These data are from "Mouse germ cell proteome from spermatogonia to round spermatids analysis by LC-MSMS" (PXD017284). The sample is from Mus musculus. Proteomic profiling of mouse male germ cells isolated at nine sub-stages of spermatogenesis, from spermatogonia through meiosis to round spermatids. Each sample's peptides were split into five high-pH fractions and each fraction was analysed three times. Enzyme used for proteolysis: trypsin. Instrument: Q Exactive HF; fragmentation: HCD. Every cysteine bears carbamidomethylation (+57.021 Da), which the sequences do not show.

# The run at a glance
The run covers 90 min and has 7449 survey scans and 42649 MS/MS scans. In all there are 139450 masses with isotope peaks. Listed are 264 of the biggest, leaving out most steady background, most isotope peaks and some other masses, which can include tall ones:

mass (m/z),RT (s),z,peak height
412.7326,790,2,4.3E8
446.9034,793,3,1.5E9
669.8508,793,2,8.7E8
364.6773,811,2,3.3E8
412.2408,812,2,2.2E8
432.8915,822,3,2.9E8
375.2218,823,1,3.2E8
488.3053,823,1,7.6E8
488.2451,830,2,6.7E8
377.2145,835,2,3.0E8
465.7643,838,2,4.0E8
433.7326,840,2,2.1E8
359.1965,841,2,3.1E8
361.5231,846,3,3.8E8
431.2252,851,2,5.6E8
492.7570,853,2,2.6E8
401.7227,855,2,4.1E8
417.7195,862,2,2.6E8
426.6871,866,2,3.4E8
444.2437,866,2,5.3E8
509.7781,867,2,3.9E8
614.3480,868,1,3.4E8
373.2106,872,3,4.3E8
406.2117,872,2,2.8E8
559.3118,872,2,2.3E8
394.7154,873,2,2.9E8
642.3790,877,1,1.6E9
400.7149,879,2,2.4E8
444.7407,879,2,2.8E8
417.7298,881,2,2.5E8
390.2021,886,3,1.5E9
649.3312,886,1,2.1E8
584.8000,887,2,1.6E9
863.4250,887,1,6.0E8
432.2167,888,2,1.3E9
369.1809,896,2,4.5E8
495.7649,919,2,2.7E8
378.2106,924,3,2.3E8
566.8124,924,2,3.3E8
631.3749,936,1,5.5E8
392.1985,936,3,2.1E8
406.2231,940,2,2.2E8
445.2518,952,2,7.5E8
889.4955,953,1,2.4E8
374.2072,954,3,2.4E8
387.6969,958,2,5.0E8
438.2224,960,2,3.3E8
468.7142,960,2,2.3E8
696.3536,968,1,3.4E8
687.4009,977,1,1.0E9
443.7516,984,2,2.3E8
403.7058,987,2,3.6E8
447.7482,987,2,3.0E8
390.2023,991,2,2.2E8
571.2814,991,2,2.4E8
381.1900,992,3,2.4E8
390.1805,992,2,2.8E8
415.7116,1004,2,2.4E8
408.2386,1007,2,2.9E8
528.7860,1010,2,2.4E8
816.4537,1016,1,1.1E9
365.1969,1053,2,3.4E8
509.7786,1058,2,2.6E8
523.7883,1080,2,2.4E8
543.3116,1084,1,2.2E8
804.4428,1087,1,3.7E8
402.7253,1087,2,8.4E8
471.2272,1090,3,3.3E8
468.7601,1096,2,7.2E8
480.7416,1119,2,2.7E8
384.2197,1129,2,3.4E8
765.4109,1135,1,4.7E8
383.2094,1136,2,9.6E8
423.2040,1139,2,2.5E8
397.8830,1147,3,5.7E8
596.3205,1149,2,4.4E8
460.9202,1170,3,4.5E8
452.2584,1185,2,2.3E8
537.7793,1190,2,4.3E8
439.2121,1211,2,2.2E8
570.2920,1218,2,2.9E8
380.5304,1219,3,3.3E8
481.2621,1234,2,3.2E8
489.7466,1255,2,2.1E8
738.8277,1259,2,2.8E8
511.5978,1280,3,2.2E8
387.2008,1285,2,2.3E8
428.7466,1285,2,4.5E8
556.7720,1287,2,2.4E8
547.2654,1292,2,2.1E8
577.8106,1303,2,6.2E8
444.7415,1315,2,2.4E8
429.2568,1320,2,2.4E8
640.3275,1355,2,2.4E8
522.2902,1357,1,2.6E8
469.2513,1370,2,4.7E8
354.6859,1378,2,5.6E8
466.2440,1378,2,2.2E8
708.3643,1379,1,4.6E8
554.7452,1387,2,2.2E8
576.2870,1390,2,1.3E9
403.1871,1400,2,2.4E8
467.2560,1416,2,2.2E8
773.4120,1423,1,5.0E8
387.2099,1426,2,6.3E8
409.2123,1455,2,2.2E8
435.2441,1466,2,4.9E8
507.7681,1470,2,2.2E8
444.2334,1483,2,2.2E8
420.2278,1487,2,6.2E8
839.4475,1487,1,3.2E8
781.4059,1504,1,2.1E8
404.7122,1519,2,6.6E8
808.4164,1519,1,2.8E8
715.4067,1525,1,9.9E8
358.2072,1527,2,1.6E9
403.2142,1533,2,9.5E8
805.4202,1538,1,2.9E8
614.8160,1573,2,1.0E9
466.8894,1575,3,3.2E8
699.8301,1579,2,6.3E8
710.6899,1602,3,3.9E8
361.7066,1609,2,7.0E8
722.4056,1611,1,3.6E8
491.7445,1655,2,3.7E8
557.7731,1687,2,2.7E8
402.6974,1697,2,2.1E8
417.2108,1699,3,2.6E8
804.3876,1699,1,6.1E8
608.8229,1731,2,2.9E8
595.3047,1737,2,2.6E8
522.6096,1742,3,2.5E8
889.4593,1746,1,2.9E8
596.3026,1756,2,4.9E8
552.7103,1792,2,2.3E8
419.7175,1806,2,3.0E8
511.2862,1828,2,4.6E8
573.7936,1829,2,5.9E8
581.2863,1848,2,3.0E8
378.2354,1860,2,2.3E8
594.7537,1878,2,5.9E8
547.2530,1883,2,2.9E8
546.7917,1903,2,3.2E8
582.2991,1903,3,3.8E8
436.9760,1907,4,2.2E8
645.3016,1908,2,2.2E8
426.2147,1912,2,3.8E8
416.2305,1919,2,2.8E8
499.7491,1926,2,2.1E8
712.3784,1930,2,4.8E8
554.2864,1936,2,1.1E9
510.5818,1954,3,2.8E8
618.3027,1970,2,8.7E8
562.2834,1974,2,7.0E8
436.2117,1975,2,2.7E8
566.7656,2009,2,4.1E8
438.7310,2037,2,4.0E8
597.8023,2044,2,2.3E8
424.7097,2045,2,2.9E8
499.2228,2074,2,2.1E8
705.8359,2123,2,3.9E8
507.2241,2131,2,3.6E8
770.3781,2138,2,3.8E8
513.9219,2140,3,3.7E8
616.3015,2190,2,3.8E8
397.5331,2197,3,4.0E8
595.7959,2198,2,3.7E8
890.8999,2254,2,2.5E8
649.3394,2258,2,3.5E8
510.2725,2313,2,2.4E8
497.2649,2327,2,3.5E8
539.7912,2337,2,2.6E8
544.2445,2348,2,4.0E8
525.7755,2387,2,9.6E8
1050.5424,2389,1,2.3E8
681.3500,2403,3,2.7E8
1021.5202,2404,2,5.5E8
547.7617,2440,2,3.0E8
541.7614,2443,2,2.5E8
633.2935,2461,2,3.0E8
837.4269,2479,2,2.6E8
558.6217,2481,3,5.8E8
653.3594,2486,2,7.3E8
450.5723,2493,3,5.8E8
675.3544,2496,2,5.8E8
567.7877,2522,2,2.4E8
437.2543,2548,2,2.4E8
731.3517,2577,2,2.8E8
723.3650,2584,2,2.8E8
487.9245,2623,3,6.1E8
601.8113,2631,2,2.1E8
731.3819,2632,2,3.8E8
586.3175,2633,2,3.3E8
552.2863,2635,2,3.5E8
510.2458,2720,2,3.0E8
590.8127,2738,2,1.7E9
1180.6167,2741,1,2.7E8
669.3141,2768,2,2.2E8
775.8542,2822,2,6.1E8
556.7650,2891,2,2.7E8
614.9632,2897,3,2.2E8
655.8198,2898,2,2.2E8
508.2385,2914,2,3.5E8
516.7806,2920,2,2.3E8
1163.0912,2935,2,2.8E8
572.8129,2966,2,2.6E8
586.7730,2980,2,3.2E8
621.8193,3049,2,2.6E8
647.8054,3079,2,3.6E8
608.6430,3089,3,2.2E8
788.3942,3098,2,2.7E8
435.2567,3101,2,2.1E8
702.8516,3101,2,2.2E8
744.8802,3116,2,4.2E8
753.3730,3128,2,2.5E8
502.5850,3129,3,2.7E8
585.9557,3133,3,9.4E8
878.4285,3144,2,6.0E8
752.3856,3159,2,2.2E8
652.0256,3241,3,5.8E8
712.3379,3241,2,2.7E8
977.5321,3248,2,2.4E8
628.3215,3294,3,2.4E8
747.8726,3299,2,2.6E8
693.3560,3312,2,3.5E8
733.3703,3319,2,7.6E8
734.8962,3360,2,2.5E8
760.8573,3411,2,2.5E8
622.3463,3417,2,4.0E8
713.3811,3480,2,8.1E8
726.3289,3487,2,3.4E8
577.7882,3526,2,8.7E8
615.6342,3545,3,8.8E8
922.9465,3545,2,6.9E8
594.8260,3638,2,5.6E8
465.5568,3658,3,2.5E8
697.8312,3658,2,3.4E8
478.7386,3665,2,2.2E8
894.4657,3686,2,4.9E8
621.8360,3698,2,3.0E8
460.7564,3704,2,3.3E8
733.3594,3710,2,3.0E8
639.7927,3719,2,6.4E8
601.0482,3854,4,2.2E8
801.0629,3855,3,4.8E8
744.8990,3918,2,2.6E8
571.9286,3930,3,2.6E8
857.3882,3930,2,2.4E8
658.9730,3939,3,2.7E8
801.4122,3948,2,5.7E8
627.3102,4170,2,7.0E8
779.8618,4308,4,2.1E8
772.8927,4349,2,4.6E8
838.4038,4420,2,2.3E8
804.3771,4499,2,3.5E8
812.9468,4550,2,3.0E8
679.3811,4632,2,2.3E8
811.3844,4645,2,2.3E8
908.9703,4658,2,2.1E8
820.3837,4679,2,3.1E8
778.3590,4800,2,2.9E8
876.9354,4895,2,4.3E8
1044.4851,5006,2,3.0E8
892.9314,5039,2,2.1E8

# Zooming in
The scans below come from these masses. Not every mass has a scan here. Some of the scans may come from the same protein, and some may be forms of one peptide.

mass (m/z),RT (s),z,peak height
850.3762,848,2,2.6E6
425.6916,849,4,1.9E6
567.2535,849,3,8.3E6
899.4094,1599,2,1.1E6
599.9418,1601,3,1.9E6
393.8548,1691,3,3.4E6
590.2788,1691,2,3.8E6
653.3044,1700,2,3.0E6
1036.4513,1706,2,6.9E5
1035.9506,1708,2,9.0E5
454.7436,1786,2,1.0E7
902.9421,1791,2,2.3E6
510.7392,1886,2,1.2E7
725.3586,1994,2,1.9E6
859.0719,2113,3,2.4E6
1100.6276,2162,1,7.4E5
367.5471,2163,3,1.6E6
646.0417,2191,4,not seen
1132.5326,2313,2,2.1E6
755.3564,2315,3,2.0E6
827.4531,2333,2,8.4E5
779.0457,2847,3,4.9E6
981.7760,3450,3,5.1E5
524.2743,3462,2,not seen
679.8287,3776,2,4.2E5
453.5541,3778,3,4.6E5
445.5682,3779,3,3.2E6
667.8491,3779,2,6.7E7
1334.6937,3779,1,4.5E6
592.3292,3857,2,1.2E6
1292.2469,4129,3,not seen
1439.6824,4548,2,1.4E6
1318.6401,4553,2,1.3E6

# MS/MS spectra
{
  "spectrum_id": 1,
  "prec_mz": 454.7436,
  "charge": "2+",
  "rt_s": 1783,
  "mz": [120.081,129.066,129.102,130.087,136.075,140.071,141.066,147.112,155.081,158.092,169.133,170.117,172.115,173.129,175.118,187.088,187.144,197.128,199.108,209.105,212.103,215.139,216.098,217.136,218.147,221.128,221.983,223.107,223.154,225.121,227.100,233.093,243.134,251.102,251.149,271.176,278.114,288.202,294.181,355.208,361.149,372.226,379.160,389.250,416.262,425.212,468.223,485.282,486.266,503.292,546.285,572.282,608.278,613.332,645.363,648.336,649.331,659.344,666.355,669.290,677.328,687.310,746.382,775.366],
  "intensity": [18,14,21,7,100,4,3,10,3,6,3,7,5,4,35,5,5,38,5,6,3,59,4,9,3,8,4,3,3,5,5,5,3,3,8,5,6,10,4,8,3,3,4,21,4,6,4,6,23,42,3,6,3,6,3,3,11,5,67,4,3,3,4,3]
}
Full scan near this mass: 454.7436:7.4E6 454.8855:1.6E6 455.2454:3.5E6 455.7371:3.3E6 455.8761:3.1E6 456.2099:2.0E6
Assignments: y1 +R 175.118 | y2 +I 288.202 | y3 +T 389.250 | y4 +N 503.292 | y5 +Y 666.355 | b2 +EI 243.134 | y1-NH3 158.092 | y2-NH3 271.176 | y3-NH3 372.226 | y4-H2O 485.282 | y4-NH3 486.266 | y5-NH3 649.331 | b2-H2O 225.121 | a2 215.139 | int. NT 216.098 | int. YN 278.114 | int. YNT-H2O 361.149 | int. YNT 379.160 | imm Y 136.075
Possible identities:
1. EIYNTIR: 50%
2. ELYNTIR: 50%
The sequence fits with Ile and with Leu.

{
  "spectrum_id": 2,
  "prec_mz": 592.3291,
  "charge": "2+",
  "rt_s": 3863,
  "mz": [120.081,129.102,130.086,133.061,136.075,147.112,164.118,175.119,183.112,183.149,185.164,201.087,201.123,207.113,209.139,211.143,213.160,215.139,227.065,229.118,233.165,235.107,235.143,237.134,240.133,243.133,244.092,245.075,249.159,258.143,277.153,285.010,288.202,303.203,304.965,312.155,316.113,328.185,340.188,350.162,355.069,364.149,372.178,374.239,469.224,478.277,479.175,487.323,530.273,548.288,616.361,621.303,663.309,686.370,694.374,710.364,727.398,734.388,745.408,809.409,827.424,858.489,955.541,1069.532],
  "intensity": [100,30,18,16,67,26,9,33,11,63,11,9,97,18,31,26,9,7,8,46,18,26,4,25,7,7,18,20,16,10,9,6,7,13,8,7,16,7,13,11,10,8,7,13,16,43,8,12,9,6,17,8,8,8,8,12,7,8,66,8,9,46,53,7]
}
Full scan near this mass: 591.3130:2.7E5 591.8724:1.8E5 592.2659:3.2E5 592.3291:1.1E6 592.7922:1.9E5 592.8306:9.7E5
Assignments: y1 +K 147.112 | y3 +GV 303.203 | y4 +A 374.239 | y5 +L 487.323 | y6 +E 616.361 | y7 +E 745.408 | y8 +L 858.489 | y9 +P 955.541 | y9++ 478.277 | b2 +VE 229.118 | y1-H2O 129.102 | y1-NH3 130.086 | y7-H2O 727.398 | a2 201.123 | int. EPL 340.188 | int. LEE 372.178
Possible identities:
1. VEPLEELAGVK: 99%

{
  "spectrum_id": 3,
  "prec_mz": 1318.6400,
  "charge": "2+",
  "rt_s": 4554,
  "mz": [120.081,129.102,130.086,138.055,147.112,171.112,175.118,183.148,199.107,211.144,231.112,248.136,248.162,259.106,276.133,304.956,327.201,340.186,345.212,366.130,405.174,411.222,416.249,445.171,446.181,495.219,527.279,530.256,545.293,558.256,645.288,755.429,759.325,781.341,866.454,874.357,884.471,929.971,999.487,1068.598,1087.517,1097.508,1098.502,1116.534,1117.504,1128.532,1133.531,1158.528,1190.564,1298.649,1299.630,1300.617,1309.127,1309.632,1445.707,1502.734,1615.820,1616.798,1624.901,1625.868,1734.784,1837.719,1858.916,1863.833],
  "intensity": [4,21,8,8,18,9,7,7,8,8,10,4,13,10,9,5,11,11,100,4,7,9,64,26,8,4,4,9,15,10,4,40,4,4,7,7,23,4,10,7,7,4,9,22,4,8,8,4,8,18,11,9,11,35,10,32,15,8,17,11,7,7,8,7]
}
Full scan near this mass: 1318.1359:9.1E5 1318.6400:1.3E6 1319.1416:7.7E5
Assignments: y1 +K 147.112 | y2 +T 248.162 | y3 +P 345.212 | y4 +A 416.249 | y5 +E 545.293 | y7 +PL 755.429 | y8 +E 884.471 | y9 +D 999.487 | y10 +E 1128.532 | y12 +GL 1298.649 | y13 +F 1445.707 | y14 +G 1502.734 | y15 +L 1615.820 | y17 +DK 1858.916 | y17++ 929.971 | b2 +QF 276.133 | b3 +E 405.174 | b10 1133.531 | b11 +G 1190.564 | y1-H2O 129.102 | y1-NH3 130.086 | y3-H2O 327.201 | y5-H2O 527.279 | y8-H2O 866.454 | b2-NH3 259.106 | b4-NH3 445.171 | b5-NH3 558.256 | b6-NH3 645.288 | b7-H2O 759.325 | b8-H2O 874.357 | b10-NH3 1116.534 | b16-NH3 1734.784 | b17-NH3 1863.833 | a2 248.136 | p-H2O++ 1309.127 | p-NH3++ 1309.632 | int. GL 171.112 | int. PL-CO 183.148 | int. PT 199.107 | int. PL 211.144 | int. EPL 340.186 | int. PLEA 411.222 | imm F 120.081
Possible identities:
1. QFEGLSDDKLGFGLEDEPLEAPTK via the M+1 peak: 99%

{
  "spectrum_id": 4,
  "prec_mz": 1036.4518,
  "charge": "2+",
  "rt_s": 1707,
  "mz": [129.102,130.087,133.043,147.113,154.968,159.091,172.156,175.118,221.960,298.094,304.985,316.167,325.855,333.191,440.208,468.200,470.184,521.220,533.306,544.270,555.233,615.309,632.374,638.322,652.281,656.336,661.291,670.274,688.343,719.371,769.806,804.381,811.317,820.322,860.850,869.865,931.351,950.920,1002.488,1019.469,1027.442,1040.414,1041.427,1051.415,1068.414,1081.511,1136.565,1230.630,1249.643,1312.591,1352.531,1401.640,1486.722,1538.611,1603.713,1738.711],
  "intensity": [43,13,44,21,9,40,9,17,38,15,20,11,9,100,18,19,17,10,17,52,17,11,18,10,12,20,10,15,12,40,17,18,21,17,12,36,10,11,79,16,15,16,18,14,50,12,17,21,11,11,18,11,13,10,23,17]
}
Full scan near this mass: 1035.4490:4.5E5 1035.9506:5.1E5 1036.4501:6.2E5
Assignments: y1 +K 147.113 | y2 +W 333.191 | y4 +TV 533.306 | y6 +AD 719.371 | y9 +PAD 1002.488 | b4 468.200 | b5 +S 555.233 | b9 931.351 | b10 +H 1068.414 | y1-H2O 129.102 | y1-NH3 130.087 | y2-NH3 316.167 | a4 440.208 | a10 1040.414 | int. PADAD 470.184 | imm C(cam) 133.043 | imm W 159.091
Possible identities:
1. GICHSDSSSHPADADTVWK via the M+2 peak: 99%

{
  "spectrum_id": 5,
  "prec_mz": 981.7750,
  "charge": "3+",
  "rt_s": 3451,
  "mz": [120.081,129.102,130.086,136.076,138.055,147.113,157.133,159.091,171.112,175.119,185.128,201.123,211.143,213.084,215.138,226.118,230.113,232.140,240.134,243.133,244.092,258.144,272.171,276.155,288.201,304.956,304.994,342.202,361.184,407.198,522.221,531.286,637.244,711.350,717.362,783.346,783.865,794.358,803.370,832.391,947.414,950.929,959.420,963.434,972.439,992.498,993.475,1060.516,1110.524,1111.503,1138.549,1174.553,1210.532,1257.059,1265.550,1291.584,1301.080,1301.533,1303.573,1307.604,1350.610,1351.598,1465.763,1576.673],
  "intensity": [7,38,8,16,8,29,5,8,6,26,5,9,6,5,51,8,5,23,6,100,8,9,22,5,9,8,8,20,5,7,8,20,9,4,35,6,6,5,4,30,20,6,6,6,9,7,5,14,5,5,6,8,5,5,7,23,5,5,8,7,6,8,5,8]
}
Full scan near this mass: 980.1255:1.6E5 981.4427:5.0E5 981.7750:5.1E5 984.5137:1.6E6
Assignments: y1 +R 175.119 | y2 +G 232.140 | y3 +E 361.184 | y5 +GL 531.286 | y6 +W 717.362 | y7 +D 832.391 | y8 +D 947.414 | y9 +L 1060.516 | y10 +N 1174.553 | y11 +E 1303.573 | y14 +GSE 1576.673 | b2 +LE 243.133 | b3 +V 342.202 | y25-H2O++ 1291.584 | a2 215.138 | int. VA 171.112 | int. VAS-H2O 240.134 | int. EN 244.092 | int. VAS 258.144 | imm W 159.091
Possible identities:
1. LEVASGQGGQHATEGSEENLDDWGLEGR via the M+2 peak: 85%
2. something else: 15%

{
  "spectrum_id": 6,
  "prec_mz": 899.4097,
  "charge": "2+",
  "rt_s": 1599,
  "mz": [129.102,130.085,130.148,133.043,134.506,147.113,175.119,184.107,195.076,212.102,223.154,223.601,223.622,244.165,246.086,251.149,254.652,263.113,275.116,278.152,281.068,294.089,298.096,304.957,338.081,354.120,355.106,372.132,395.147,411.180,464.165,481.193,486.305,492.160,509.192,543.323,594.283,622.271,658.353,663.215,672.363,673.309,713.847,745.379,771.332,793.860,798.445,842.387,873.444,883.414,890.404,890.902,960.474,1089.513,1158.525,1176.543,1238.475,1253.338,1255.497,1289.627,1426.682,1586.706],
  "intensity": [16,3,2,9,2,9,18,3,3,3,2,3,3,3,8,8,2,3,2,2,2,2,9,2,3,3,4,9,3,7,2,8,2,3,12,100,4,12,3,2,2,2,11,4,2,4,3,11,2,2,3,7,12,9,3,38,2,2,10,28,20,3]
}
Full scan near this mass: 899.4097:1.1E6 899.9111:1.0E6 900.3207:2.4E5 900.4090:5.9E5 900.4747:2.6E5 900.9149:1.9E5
Assignments: y1 +R 175.119 | y4 +PTL 486.305 | y5 +G 543.323 | y6 +N(deam) 658.353 | y7 +S 745.379 | y8 +Q 873.444 | y9 +S 960.474 | y10 +E 1089.513 | y11 +S 1176.543 | y12 +L 1289.627 | y13 +H 1426.682 | y13++ 713.847 | y14 +C 1586.706 | y14++ 793.860 | y15++ +P 842.387 | b2 +NP 212.102 | b3 +C 372.132 | b4 +H 509.192 | b5 +L 622.271 | b11 1255.497 | y11-H2O 1158.525 | b2-NH3 195.076 | b3-H2O 354.120 | b3-NH3 355.106 | b4-NH3 492.160 | b11-NH3 1238.475 | a2 184.107 | a4 481.193 | a5 594.283 | p-H2O++ 890.404 | p-NH3++ 890.902 | int. HL-CO 223.154 | int. HL 251.149 | int. CH 298.096 | int. PCH 395.147 | int. CHL 411.180 | imm C(cam) 133.043
Possible identities:
1. NPCHLSESQSN(deam)GPTLR: 99%

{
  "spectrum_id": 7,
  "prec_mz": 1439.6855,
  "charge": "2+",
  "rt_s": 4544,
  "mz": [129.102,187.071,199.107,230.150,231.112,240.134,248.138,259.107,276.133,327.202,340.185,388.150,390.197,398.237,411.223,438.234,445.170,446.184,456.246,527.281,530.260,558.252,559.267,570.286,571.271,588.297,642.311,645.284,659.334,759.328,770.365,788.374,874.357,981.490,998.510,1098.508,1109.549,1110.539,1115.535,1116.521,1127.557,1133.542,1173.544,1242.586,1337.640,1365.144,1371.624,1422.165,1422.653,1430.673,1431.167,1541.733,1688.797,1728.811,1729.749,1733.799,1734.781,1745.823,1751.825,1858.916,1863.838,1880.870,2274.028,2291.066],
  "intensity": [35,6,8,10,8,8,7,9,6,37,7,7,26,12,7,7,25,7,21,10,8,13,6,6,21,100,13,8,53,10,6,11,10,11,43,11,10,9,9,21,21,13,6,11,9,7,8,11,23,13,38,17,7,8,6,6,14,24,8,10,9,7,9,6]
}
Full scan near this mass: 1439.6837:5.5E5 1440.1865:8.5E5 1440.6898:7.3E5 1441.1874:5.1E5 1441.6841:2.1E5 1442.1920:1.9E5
Assignments: y3 +KEN 390.197 | y5 +PT 588.297 | y6 +A 659.334 | y7 +E 788.374 | y9 +PL 998.510 | y10 +E 1127.557 | y11 +D 1242.586 | y12 +E 1371.624 | y14 +GL 1541.733 | y15 +F 1688.797 | y16 +G 1745.823 | y17 +L 1858.916 | b2 +QF 276.133 | b10 1133.542 | b12 +GF 1337.640 | b16 1751.825 | b17 +E 1880.870 | b21 2291.066 | y5-H2O 570.286 | y5-NH3 571.271 | y6-NH3 642.311 | y7-H2O 770.365 | y9-NH3 981.490 | y10-H2O 1109.549 | y16-NH3 1728.811 | b2-NH3 259.107 | b3-NH3 388.150 | b4-NH3 445.170 | b5-NH3 558.252 | b6-NH3 645.284 | b7-H2O 759.328 | b8-H2O 874.357 | b10-H2O 1115.535 | b10-NH3 1116.521 | b11-NH3 1173.544 | b16-H2O 1733.799 | b16-NH3 1734.781 | b17-NH3 1863.838 | b21-NH3 2274.028 | b25-NH3++ 1365.144 | a2 248.138 | p-H2O++ 1430.673 | p-NH3++ 1431.167 | int. EG 187.071 | int. PT 199.107 | int. TK 230.150 | int. PTK 327.202 | int. EPL 340.185 | int. APTK 398.237 | int. PLEA 411.223 | int. SDDK 446.184 | int. PTKE 456.246
Possible identities:
1. QFEGLSDDKLGFGLEDEPLEAPTKEN: 99%

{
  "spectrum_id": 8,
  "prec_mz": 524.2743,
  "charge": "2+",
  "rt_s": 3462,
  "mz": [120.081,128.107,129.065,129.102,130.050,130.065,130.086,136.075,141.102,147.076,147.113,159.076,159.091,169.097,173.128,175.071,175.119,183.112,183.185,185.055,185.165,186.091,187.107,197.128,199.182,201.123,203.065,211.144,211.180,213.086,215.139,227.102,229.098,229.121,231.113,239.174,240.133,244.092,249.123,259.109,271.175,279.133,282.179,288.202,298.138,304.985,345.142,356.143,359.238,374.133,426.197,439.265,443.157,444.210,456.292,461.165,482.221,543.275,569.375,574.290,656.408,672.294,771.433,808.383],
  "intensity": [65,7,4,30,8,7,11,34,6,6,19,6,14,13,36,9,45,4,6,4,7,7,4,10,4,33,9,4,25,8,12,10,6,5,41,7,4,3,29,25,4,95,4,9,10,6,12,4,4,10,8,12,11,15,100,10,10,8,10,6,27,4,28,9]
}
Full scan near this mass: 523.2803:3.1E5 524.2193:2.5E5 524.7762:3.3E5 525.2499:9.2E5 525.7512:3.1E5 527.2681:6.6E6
Assignments: y1 +R 175.119 | y2 +L 288.202 | y3 +A 359.238 | y4 +P 456.292 | y5 +L 569.375 | y6 +S 656.408 | y7 +D 771.433 | y2-NH3 271.175 | y4-NH3 439.265 | b2-H2O 259.109 | b3-H2O 374.133 | b4-H2O 461.165 | a2 249.123 | int. LPA 282.179 | imm F 120.081
Possible identities:
1. EFDSLPALR: 99%

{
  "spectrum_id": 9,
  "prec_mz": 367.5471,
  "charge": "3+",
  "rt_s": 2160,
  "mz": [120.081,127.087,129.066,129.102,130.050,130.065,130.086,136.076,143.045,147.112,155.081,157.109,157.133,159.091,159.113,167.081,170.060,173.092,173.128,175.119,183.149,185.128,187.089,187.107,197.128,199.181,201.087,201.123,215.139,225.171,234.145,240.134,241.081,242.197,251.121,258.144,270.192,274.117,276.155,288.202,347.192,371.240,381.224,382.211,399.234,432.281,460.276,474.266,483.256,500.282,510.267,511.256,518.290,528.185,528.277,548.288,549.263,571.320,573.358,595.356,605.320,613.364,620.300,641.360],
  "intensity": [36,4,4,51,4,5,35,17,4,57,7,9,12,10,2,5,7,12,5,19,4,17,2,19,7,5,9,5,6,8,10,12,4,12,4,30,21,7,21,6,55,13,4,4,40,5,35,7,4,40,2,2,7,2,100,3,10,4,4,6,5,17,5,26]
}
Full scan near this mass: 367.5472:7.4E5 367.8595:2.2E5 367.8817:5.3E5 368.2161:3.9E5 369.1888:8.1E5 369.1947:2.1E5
Assignments: y1 +K 147.112 | y2 +E 276.155 | y3 +A 347.192 | y4 +L 460.276 | y5 +L 573.358 | b2 +RI 270.192 | b3 +E 399.234 | b4 +E 528.277 | b5 +L 641.360 | y1-H2O 129.102 | y1-NH3 130.086 | y2-H2O 258.144 | b2-NH3++ 127.087 | b3-H2O 381.224 | b3-NH3 382.211 | b4-H2O 510.267 | a2 242.197 | a3 371.240 | a4 500.282 | a5 613.364 | int. LA-CO 157.133 | int. AE-CO 173.092 | int. LA 185.128 | int. AE 201.087
Possible identities:
1. RIEELLAEK: 99%

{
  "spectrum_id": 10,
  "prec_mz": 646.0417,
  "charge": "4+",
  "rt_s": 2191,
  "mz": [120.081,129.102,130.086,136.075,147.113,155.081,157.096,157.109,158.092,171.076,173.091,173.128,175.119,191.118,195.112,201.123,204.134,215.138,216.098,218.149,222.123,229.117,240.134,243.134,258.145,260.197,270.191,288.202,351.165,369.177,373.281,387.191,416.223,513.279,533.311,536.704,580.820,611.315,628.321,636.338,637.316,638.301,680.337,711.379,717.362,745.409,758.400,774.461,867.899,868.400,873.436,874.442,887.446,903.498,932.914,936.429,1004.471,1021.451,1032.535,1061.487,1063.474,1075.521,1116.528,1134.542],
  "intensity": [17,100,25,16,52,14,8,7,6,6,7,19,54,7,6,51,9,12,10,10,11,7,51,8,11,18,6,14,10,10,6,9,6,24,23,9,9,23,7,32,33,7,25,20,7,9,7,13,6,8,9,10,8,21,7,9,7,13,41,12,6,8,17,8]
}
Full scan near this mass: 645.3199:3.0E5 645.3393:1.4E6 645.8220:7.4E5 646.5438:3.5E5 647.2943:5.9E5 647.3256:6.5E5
Assignments: y1 +R 175.119 | y4 +GPS 416.223 | y5 +P 513.279 | y7 +PT 711.379 | y18++ 932.914 | b2 +AT 173.091 | y1-H2O 157.109 | y1-NH3 158.092 | b2-H2O 155.081 | imm F 120.081
Possible identities:
1. ATSPSSSVSGDFDDGHHSVPTPGPSR: 60%
2. something else: 40%

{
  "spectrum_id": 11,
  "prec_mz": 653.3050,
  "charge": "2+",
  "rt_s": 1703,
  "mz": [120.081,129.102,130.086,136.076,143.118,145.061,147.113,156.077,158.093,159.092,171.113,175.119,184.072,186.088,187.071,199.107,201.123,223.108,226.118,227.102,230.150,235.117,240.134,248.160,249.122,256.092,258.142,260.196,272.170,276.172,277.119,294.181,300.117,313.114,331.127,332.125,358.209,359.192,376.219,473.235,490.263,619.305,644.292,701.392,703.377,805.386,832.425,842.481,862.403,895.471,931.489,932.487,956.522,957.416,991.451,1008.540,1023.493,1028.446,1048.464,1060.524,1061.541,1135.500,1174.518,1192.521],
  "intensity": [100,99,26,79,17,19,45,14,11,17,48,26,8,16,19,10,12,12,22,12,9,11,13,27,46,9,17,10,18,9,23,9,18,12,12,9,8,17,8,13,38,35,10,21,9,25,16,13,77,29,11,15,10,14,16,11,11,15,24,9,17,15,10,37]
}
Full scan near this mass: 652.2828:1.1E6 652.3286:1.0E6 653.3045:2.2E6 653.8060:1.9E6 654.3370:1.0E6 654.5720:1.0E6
Assignments: y1 +K 147.113 | y2 +T 248.160 | y3 +Q 376.219 | y4 +N 490.263 | y5 +E 619.305 | y6 +W 805.386 | y7 +G 862.403 | y8 +E 991.451 | y9 +G 1048.464 | y10 +S 1135.500 | y11 +G 1192.521 | b2 +LG 171.113 | b3 +S 258.142 | y1-H2O 129.102 | y1-NH3 130.086 | y3-H2O 358.209 | y3-NH3 359.192 | y4-NH3 473.235 | y11-H2O 1174.518 | b3-H2O 240.134 | a2 143.118 | a3 230.150 | int. GSGE 331.127 | imm W 159.092
Possible identities:
1. LGSGEGWENQTK: 99%

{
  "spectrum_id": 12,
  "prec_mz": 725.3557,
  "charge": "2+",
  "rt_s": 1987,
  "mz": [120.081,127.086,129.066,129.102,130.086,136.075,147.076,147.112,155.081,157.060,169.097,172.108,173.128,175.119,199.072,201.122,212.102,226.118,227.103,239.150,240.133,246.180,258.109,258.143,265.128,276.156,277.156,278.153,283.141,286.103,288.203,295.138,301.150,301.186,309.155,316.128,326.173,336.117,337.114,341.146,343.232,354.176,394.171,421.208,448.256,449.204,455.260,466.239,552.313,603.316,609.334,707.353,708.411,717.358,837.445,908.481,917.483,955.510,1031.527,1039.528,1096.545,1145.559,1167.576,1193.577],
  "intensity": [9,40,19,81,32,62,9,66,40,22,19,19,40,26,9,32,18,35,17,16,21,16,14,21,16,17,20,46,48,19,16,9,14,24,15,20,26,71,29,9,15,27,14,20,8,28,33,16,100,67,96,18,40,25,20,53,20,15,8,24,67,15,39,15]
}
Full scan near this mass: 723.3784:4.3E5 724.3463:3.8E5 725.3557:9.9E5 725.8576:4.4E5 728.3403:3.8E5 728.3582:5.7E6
Assignments: y1 +K 147.112 | y3 +PG 301.186 | y5 +PG 455.260 | y6 +P 552.313 | y7 +G 609.334 | y9 +EV 837.445 | y10 +A 908.481 | y11 +M 1039.528 | y12 +G 1096.545 | y13 +A 1167.576 | b2 +GP 155.081 | b3 +Q 283.141 | b4 +A 354.176 | y1-H2O 129.102 | y1-NH3 130.086 | b3-H2O 265.128 | b5-NH3 394.171 | a2 127.086 | int. AG 129.066 | int. GPG 212.102 | int. PQ 226.118 | int. GPPG 309.155
Possible identities:
1. GPQAGMAEVGPPGPGK: 99%

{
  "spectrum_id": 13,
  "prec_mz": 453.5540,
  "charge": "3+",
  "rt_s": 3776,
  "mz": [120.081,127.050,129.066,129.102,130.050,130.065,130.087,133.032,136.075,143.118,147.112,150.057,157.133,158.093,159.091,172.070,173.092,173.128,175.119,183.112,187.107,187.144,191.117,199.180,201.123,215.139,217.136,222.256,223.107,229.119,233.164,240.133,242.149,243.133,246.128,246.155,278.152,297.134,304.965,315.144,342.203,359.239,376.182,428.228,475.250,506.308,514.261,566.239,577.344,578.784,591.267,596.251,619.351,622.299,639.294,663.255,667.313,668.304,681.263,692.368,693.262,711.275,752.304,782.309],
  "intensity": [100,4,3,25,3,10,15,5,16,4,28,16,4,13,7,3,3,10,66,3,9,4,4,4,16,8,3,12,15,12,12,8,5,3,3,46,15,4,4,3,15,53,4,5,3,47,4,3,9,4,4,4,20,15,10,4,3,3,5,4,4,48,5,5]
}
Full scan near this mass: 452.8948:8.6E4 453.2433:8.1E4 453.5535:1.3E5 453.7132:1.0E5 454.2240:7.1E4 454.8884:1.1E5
Assignments: y1 +R 175.119 | y2 +A 246.155 | y3 +L 359.239 | y4 +F 506.308 | y5 +A 577.344 | b2 +IS 201.123 | b5 +E(al)IE 596.251 | b6 +D 711.275 | b7 +A 782.309 | y1-NH3 158.093 | b2-H2O 183.112 | b6-H2O 693.262 | a2 173.128 | int. IE-CO 215.139 | int. IE 243.133 | imm F 120.081
Possible identities:
1. ISEIEDAAFLAR + an aluminium ion in place of three protons (+23.958 Da) (site open): 90%

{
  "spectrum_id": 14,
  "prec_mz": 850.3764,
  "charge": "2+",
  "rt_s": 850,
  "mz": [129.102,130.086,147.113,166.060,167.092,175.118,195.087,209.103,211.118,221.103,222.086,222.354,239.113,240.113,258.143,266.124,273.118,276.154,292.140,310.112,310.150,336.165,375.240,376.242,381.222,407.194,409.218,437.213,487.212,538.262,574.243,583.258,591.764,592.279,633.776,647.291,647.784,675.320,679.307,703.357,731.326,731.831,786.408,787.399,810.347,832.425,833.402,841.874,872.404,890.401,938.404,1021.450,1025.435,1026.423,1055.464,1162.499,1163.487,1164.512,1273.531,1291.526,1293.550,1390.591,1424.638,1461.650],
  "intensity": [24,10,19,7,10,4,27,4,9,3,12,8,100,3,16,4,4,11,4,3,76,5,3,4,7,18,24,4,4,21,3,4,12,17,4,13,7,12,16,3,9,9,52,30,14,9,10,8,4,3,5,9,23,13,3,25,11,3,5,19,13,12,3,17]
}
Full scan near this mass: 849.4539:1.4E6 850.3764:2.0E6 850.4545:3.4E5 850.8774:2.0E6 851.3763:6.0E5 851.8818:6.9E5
Assignments: y1 +K 147.113 | y2 +E 276.154 | y3 +M 407.194 | y5 +GQ 592.279 | y6 +S 679.307 | y7 +M 810.347 | y8 +Q 938.404 | y9 +S 1025.435 | y10 +H 1162.499 | y11 +E 1291.526 | y12 +V 1390.591 | y13 +A 1461.650 | y13++ 731.326 | b2 +TH 239.113 | b3 +A 310.150 | b4 +V 409.218 | b5 +E 538.262 | b6 +H 675.320 | b8 +SQ 890.401 | b9 +M 1021.450 | b11++ +SG 583.258 | b12 +Q 1293.550 | b12++ 647.291 | y1-H2O 129.102 | y1-NH3 130.086 | y2-H2O 258.143 | y11-H2O 1273.531 | b2-H2O 221.103 | b3-H2O 292.140 | b8-H2O 872.404 | b11-H2O++ 574.243 | a2 211.118 | a4 381.222 | p-NH3++ 841.874 | int. HA 209.103 | int. SGQ 273.118 | int. HAVE 437.213 | y13++ M+1 731.831
Possible identities:
1. THAVEHSQMSGQMEK: 99%

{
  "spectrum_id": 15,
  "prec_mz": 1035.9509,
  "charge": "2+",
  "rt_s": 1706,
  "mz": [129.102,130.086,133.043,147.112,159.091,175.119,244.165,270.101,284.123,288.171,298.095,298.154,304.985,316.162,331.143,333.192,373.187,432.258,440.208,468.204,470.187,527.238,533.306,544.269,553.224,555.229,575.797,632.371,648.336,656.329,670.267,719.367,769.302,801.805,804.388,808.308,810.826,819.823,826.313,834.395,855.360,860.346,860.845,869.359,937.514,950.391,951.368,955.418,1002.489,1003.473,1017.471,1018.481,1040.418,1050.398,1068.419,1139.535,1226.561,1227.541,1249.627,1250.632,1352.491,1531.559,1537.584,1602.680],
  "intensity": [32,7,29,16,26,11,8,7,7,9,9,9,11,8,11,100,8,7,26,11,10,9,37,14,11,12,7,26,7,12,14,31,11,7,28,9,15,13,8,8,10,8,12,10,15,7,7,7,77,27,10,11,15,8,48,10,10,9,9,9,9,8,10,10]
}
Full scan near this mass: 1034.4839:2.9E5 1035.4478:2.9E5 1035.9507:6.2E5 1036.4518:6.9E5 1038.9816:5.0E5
Assignments: y1 +K 147.112 | y2 +W 333.192 | y3 +V 432.258 | y4 +T 533.306 | y5 +D 648.336 | y6 +A 719.367 | y7 +D 834.395 | y9 +PA 1002.489 | y10 +H 1139.535 | y11 +S 1226.561 | y15 1602.680 | y17++ +CH 950.391 | b3 +GIC 331.143 | b4 +H 468.204 | b5 +S 555.229 | b6 +D 670.267 | b10 1068.419 | b15 1537.584 | b15++ 769.302 | b16++ +T 819.823 | b17++ +V 869.359 | y1-H2O 129.102 | y1-NH3 130.086 | y2-NH3 316.162 | b8-H2O 826.313 | b10-H2O 1050.398 | b16-H2O++ 810.826 | b17-H2O++ 860.346 | a4 440.208 | a5 527.238 | a10 1040.418 | int. CH-CO 270.101 | int. PAD 284.123 | int. CH 298.095 | int. PADAD 470.187 | imm C(cam) 133.043 | imm W 159.091 | b17-H2O++ M+1 860.845
Possible identities:
1. GICHSDSSSHPADADTVWK via the M+1 peak: 99%

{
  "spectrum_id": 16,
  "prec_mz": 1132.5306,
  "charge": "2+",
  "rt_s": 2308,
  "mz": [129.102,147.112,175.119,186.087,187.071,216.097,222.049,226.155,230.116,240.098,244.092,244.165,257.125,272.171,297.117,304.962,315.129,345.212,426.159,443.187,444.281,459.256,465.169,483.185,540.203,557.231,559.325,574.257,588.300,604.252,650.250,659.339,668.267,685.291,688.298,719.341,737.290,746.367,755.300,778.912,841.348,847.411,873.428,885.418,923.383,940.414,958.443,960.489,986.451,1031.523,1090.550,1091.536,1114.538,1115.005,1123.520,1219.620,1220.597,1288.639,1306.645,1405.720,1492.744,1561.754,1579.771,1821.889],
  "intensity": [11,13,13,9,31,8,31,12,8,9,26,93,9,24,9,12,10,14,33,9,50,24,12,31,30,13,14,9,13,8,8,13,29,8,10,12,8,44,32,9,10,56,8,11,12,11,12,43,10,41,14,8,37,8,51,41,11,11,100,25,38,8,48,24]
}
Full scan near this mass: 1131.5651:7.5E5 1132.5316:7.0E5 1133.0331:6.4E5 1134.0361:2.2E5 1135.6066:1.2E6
Assignments: y1 +K 147.112 | y2 +P 244.165 | y3 +T 345.212 | y4 +N 459.256 | y5 +E 588.300 | y6 +A 659.339 | y7 +S 746.367 | y8 +T 847.411 | y9 +L 960.489 | y10 +A 1031.523 | y12 +ST 1219.620 | y13 +S 1306.645 | y14 +V 1405.720 | y15 +S 1492.744 | y16 +S 1579.771 | y19 +GGQ 1821.889 | b2 +QG 186.087 | b3 +A 257.125 | b5 +GE 443.187 | b7 +GG 557.231 | b8 +Q 685.291 | y1-H2O 129.102 | y2-H2O 226.155 | y13-H2O 1288.639 | y16-H2O 1561.754 | b3-NH3 240.098 | b4-NH3 297.117 | b5-NH3 426.159 | b6-NH3 483.185 | b7-NH3 540.203 | b8-NH3 668.267 | b9-NH3 755.300 | b10-H2O 841.348 | b11-H2O 940.414 | p-H2O++ 1123.520 | int. GE 187.071 | int. QS 216.097 | int. EN 244.092 | int. AEN 315.129
Possible identities:
1. QGAGEGGQSSVSSTALTSAENTPK: 99%

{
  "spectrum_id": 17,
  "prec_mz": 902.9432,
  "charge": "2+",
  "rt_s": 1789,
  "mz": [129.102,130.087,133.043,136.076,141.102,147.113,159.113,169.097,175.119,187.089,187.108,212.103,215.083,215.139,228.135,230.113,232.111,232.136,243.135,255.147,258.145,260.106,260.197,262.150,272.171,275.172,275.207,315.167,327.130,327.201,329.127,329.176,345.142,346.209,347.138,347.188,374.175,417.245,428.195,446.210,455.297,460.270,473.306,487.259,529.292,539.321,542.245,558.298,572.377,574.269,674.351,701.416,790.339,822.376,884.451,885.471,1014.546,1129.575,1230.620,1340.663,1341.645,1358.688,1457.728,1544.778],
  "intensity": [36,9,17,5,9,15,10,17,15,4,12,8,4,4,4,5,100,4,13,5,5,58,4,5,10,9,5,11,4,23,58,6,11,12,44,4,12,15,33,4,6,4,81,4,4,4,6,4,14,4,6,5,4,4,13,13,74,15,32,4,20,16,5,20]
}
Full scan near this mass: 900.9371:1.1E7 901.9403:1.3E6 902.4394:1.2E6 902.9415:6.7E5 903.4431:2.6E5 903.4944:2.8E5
Assignments: none
Possible identities: unassigned

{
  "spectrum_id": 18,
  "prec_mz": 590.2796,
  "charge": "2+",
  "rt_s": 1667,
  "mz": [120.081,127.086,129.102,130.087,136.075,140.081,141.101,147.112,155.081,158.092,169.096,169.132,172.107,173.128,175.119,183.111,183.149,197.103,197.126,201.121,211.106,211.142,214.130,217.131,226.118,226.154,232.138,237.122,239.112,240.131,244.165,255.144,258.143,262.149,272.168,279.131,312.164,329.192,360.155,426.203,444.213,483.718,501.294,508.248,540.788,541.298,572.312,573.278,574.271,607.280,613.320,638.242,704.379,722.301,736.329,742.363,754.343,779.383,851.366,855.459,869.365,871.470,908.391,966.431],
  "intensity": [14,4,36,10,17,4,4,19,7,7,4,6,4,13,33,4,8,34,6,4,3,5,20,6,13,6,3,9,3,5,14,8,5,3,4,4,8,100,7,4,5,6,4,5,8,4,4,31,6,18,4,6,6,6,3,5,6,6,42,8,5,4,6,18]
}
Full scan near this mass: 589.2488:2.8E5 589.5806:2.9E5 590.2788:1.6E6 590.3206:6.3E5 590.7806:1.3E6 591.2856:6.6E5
Assignments: y1 +R 175.119 | y2 +P 272.168 | y3 +G 329.192 | y4 +N(deam) 444.213 | y5 +Y 607.280 | y6 +D 722.301 | y7 +F 869.365 | y8 +P 966.431 | y8++ 483.718 | b2 +GR 214.130 | b5 +PFD 573.278 | b6 +Y 736.329 | b7 +N(deam) 851.366 | b8 +G 908.391 | y1-NH3 158.092 | y2-NH3 255.144 | y3-NH3 312.164 | b2-NH3 197.103 | b6-NH3++ 360.155 | int. GP-CO 127.086 | int. GP 155.081 | int. PFDYN(deam) 638.242 | imm F 120.081 | imm Y 136.075
Possible identities:
1. GRPFDYN(deam)GPR: 99%

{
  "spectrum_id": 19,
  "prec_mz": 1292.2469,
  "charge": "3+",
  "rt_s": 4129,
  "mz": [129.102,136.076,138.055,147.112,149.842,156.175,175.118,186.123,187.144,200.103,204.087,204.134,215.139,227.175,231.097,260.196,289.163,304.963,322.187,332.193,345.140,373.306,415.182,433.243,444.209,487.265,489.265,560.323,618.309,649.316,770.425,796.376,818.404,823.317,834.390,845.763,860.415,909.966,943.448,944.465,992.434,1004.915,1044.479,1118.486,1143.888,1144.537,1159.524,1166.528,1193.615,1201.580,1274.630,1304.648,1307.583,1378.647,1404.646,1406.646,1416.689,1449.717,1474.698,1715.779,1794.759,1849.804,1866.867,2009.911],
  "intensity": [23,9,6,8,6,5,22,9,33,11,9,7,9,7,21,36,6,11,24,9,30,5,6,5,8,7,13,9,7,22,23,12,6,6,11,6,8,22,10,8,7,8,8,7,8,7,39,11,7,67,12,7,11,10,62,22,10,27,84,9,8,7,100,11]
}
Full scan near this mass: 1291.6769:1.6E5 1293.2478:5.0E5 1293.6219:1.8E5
Assignments: y1 +K 147.112 | y2 +I 260.196 | y5 +GGD 489.265 | y6 +E 618.309 | y8 +SE 834.390 | b2 +TE 231.097 | b3 +N 345.140 | b4 +V 444.209 | b13 1307.583 | y1-H2O 129.102
Possible identities:
1. TENVPSHLEGAGDATEMVADHGFEGTVTSVSEEGGDIK via the M+2 peak: 90%

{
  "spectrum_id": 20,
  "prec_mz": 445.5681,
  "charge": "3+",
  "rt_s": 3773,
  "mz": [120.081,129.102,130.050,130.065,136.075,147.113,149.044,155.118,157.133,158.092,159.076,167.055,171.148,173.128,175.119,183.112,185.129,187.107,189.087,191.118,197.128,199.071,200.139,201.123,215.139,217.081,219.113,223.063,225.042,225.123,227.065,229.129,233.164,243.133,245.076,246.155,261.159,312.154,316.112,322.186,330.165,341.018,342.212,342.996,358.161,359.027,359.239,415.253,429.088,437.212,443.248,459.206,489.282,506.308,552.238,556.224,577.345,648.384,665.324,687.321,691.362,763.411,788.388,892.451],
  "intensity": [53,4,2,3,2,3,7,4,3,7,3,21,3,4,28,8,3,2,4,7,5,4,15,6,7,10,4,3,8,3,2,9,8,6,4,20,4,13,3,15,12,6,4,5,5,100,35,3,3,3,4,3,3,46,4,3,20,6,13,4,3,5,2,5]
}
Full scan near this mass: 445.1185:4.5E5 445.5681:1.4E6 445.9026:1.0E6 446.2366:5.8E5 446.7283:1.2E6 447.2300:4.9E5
Relative to scan 13, this peptide measures about 23.96 Da lighter. Recurring here: that scan's b2, y1, y2, y3, y4 and y5. Shifted by that mass: that scan's b6 to 687.321.
Assignments: y1 +R 175.119 | y2 +A 246.155 | y3 +L 359.239 | y4 +F 506.308 | y5 +A 577.345 | y6 +A 648.384 | y7 +D 763.411 | y8 +E 892.451 | b2 +IS 201.123 | b3 +E 330.165 | b4 +I 443.248 | b6 +ED 687.321 | y1-NH3 158.092 | y2-NH3 229.129 | y3-NH3 342.212 | y4-NH3 489.282 | b2-H2O 183.112 | b3-H2O 312.154 | a2 173.128 | a4 415.253 | int. LA-CO 157.133 | int. LA 185.129 | int. SE-CO 189.087 | int. AF-CO 191.118 | int. SE-H2O 199.071 | int. EI-CO 215.139 | int. SE 217.081 | int. AF 219.113 | int. EI-H2O 225.123 | int. ED-H2O 227.065 | int. FL-CO 233.164 | int. EI 243.133 | int. ED 245.076 | int. FL 261.159 | int. EDA 316.112 | int. IED 358.161 | int. SEIE 459.206 | imm F 120.081
Possible identities:
1. ISEIEDAAFLAR: 99%

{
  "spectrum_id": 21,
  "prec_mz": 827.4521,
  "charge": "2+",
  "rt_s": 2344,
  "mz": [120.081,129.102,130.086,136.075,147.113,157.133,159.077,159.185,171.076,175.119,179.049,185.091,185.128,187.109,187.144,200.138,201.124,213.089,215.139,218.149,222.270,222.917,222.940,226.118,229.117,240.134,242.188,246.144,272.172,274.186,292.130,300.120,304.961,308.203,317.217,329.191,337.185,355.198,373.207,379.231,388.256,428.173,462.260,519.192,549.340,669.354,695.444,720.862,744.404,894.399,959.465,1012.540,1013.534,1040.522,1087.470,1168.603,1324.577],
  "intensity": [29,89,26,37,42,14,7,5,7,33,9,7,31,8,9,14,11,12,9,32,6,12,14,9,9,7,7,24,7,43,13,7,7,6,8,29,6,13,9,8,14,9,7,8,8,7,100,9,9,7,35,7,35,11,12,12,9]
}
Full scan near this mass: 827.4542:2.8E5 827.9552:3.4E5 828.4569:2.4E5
Assignments: y1 +K 147.113 | y2 +A 218.149 | y3 +V 317.217 | y4 +A 388.256 | y7 +PPI 695.444 | y10 +DN(deam)D 1040.522 | b2 +IA 185.128 | b4 +ST 373.207 | b9 959.465 | b13++ 669.354 | y1-H2O 129.102 | y1-NH3 130.086 | y2-H2O 200.138 | y2-NH3 201.124 | b4-H2O 355.198 | a2 157.133 | int. PPIA 379.231 | int. PPIAVA 549.340
Possible identities:
1. IASTLKDN(deam)DPPIAVAK: 95%

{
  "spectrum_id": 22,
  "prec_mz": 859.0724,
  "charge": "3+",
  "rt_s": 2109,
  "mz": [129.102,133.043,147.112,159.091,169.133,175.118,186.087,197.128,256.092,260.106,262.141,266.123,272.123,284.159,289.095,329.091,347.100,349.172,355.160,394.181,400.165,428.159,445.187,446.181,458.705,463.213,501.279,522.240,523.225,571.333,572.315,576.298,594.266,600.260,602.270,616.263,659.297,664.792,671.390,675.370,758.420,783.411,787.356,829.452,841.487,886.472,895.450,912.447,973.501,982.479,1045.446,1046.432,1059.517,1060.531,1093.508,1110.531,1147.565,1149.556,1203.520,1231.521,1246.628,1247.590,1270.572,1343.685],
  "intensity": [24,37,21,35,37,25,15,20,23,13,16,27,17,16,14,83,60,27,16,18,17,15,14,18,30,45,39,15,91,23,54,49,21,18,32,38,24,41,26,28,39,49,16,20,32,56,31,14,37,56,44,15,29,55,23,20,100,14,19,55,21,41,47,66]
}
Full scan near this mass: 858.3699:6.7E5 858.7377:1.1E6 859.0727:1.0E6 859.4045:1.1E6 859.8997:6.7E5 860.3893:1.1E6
Assignments: y1 +R 175.118 | y5 501.279 | y6 +A 572.315 | y7 +V 671.390 | y8 +S 758.420 | y9 +A 829.452 | y10 +G 886.472 | y11 +S 973.501 | y12 +S 1060.531 | y13 +S 1147.565 | y14 +V 1246.628 | y15 +P 1343.685 | b2 +HQ 266.123 | b3 +Q 394.181 | b4 +Q 522.240 | b5 +H 659.297 | b6 +Q 787.356 | b7++ +E 458.705 | b8 +E 1045.446 | b8++ 523.225 | b9 +W 1231.521 | b9++ 616.263 | b10++ +P 664.792 | a9 1203.520 | int. PV-CO 169.133 | int. PV 197.128 | int. PVS 284.159 | imm W 159.091
Possible identities:
1. HQQQHQEEWPVSSSGASVAPAASR via the M+1 peak: 99%

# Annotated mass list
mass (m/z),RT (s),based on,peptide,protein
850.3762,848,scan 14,THAVEHSQMSGQMEK,Zfp646
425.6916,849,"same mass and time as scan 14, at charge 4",THAVEHSQMSGQMEK,Zfp646
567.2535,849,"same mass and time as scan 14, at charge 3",THAVEHSQMSGQMEK,Zfp646
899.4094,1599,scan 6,NPCHLSESQSN(deam)GPTLR,Zfp646
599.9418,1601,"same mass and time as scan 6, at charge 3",NPCHLSESQSN(deam)GPTLR,Zfp646
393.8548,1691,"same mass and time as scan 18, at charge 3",GRPFDYN(deam)GPR,Pdia4
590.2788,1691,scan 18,GRPFDYN(deam)GPR,Pdia4
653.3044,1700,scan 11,LGSGEGWENQTK,Zfp646
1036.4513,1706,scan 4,GICHSDSSSHPADADTVWK via the M+2 peak,Zfp646
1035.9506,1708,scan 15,GICHSDSSSHPADADTVWK via the M+1 peak,Zfp646
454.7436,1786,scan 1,EIYNTIR (I or L uncertain),Pbrm1
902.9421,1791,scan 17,unassigned,-
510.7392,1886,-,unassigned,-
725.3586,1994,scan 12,GPQAGMAEVGPPGPGK,Zfp646
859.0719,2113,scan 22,HQQQHQEEWPVSSSGASVAPAASR via the M+1 peak,Zfp646
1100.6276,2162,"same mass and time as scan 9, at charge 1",RIEELLAEK,Uba3
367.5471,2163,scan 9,RIEELLAEK,Uba3
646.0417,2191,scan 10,ATSPSSSVSGDFDDGHHSVPTPGPSR (uncertain),"Pbrm1, if the peptide is right"
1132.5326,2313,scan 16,QGAGEGGQSSVSSTALTSAENTPK,Zfp646
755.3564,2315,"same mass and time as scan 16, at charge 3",QGAGEGGQSSVSSTALTSAENTPK,Zfp646
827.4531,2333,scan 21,IASTLKDN(deam)DPPIAVAK,Pdia4
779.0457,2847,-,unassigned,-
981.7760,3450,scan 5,LEVASGQGGQHATEGSEENLDDWGLEGR via the M+2 peak,Zfp646
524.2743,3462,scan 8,EFDSLPALR,Zfp646
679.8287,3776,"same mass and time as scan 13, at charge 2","ISEIEDAAFLAR plus an aluminium ion in place of three protons (+23.958 Da), site not determined",Erlin2 (or a close relative)
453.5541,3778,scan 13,ISEIEDAAFLAR with an aluminium ion in place of three protons (+23.958 Da); the site is not settled,Erlin2 (or a close relative)
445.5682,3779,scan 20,ISEIEDAAFLAR,Erlin2 (or a close relative)
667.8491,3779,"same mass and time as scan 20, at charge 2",ISEIEDAAFLAR,Erlin2 (or a close relative)
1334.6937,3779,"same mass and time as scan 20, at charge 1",ISEIEDAAFLAR,Erlin2 (or a close relative)
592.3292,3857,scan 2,VEPLEELAGVK,Zfp646
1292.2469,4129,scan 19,TENVPSHLEGAGDATEMVADHGFEGTVTSVSEEGGDIK via the M+2 peak,Zfp646
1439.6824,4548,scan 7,QFEGLSDDKLGFGLEDEPLEAPTKEN,Erlin2
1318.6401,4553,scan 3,QFEGLSDDKLGFGLEDEPLEAPTK via the M+1 peak,Erlin2

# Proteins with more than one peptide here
- Scans 2, 4, 5, 6, 8, 11, 12, 14, 15, 16, 19 and 22: 11 peptides of Zinc finger protein 646 (Zfp646, Q6NV66). These scans cover residues 123-134, 420-443, 783-801, 841-849, 969-1006, 1128-1138, 1360-1387, 1464-1479, 1571-1585, 1588-1603 and 1742-1765 of its 1788 residues.
- Scans 3, 7, 13 and 20: 3 peptides of Erlin-2 (Erlin2, Q8BFZ9). These scans cover residues 242-253 and 315-340 of its 340 residues. 1 of the peptides could also come from a close relative.
- Scans 18 and 21: 2 peptides of Protein disulfide-isomerase A4 (Pdia4, P08003). These scans cover residues 97-112 and 254-263 of its 638 residues.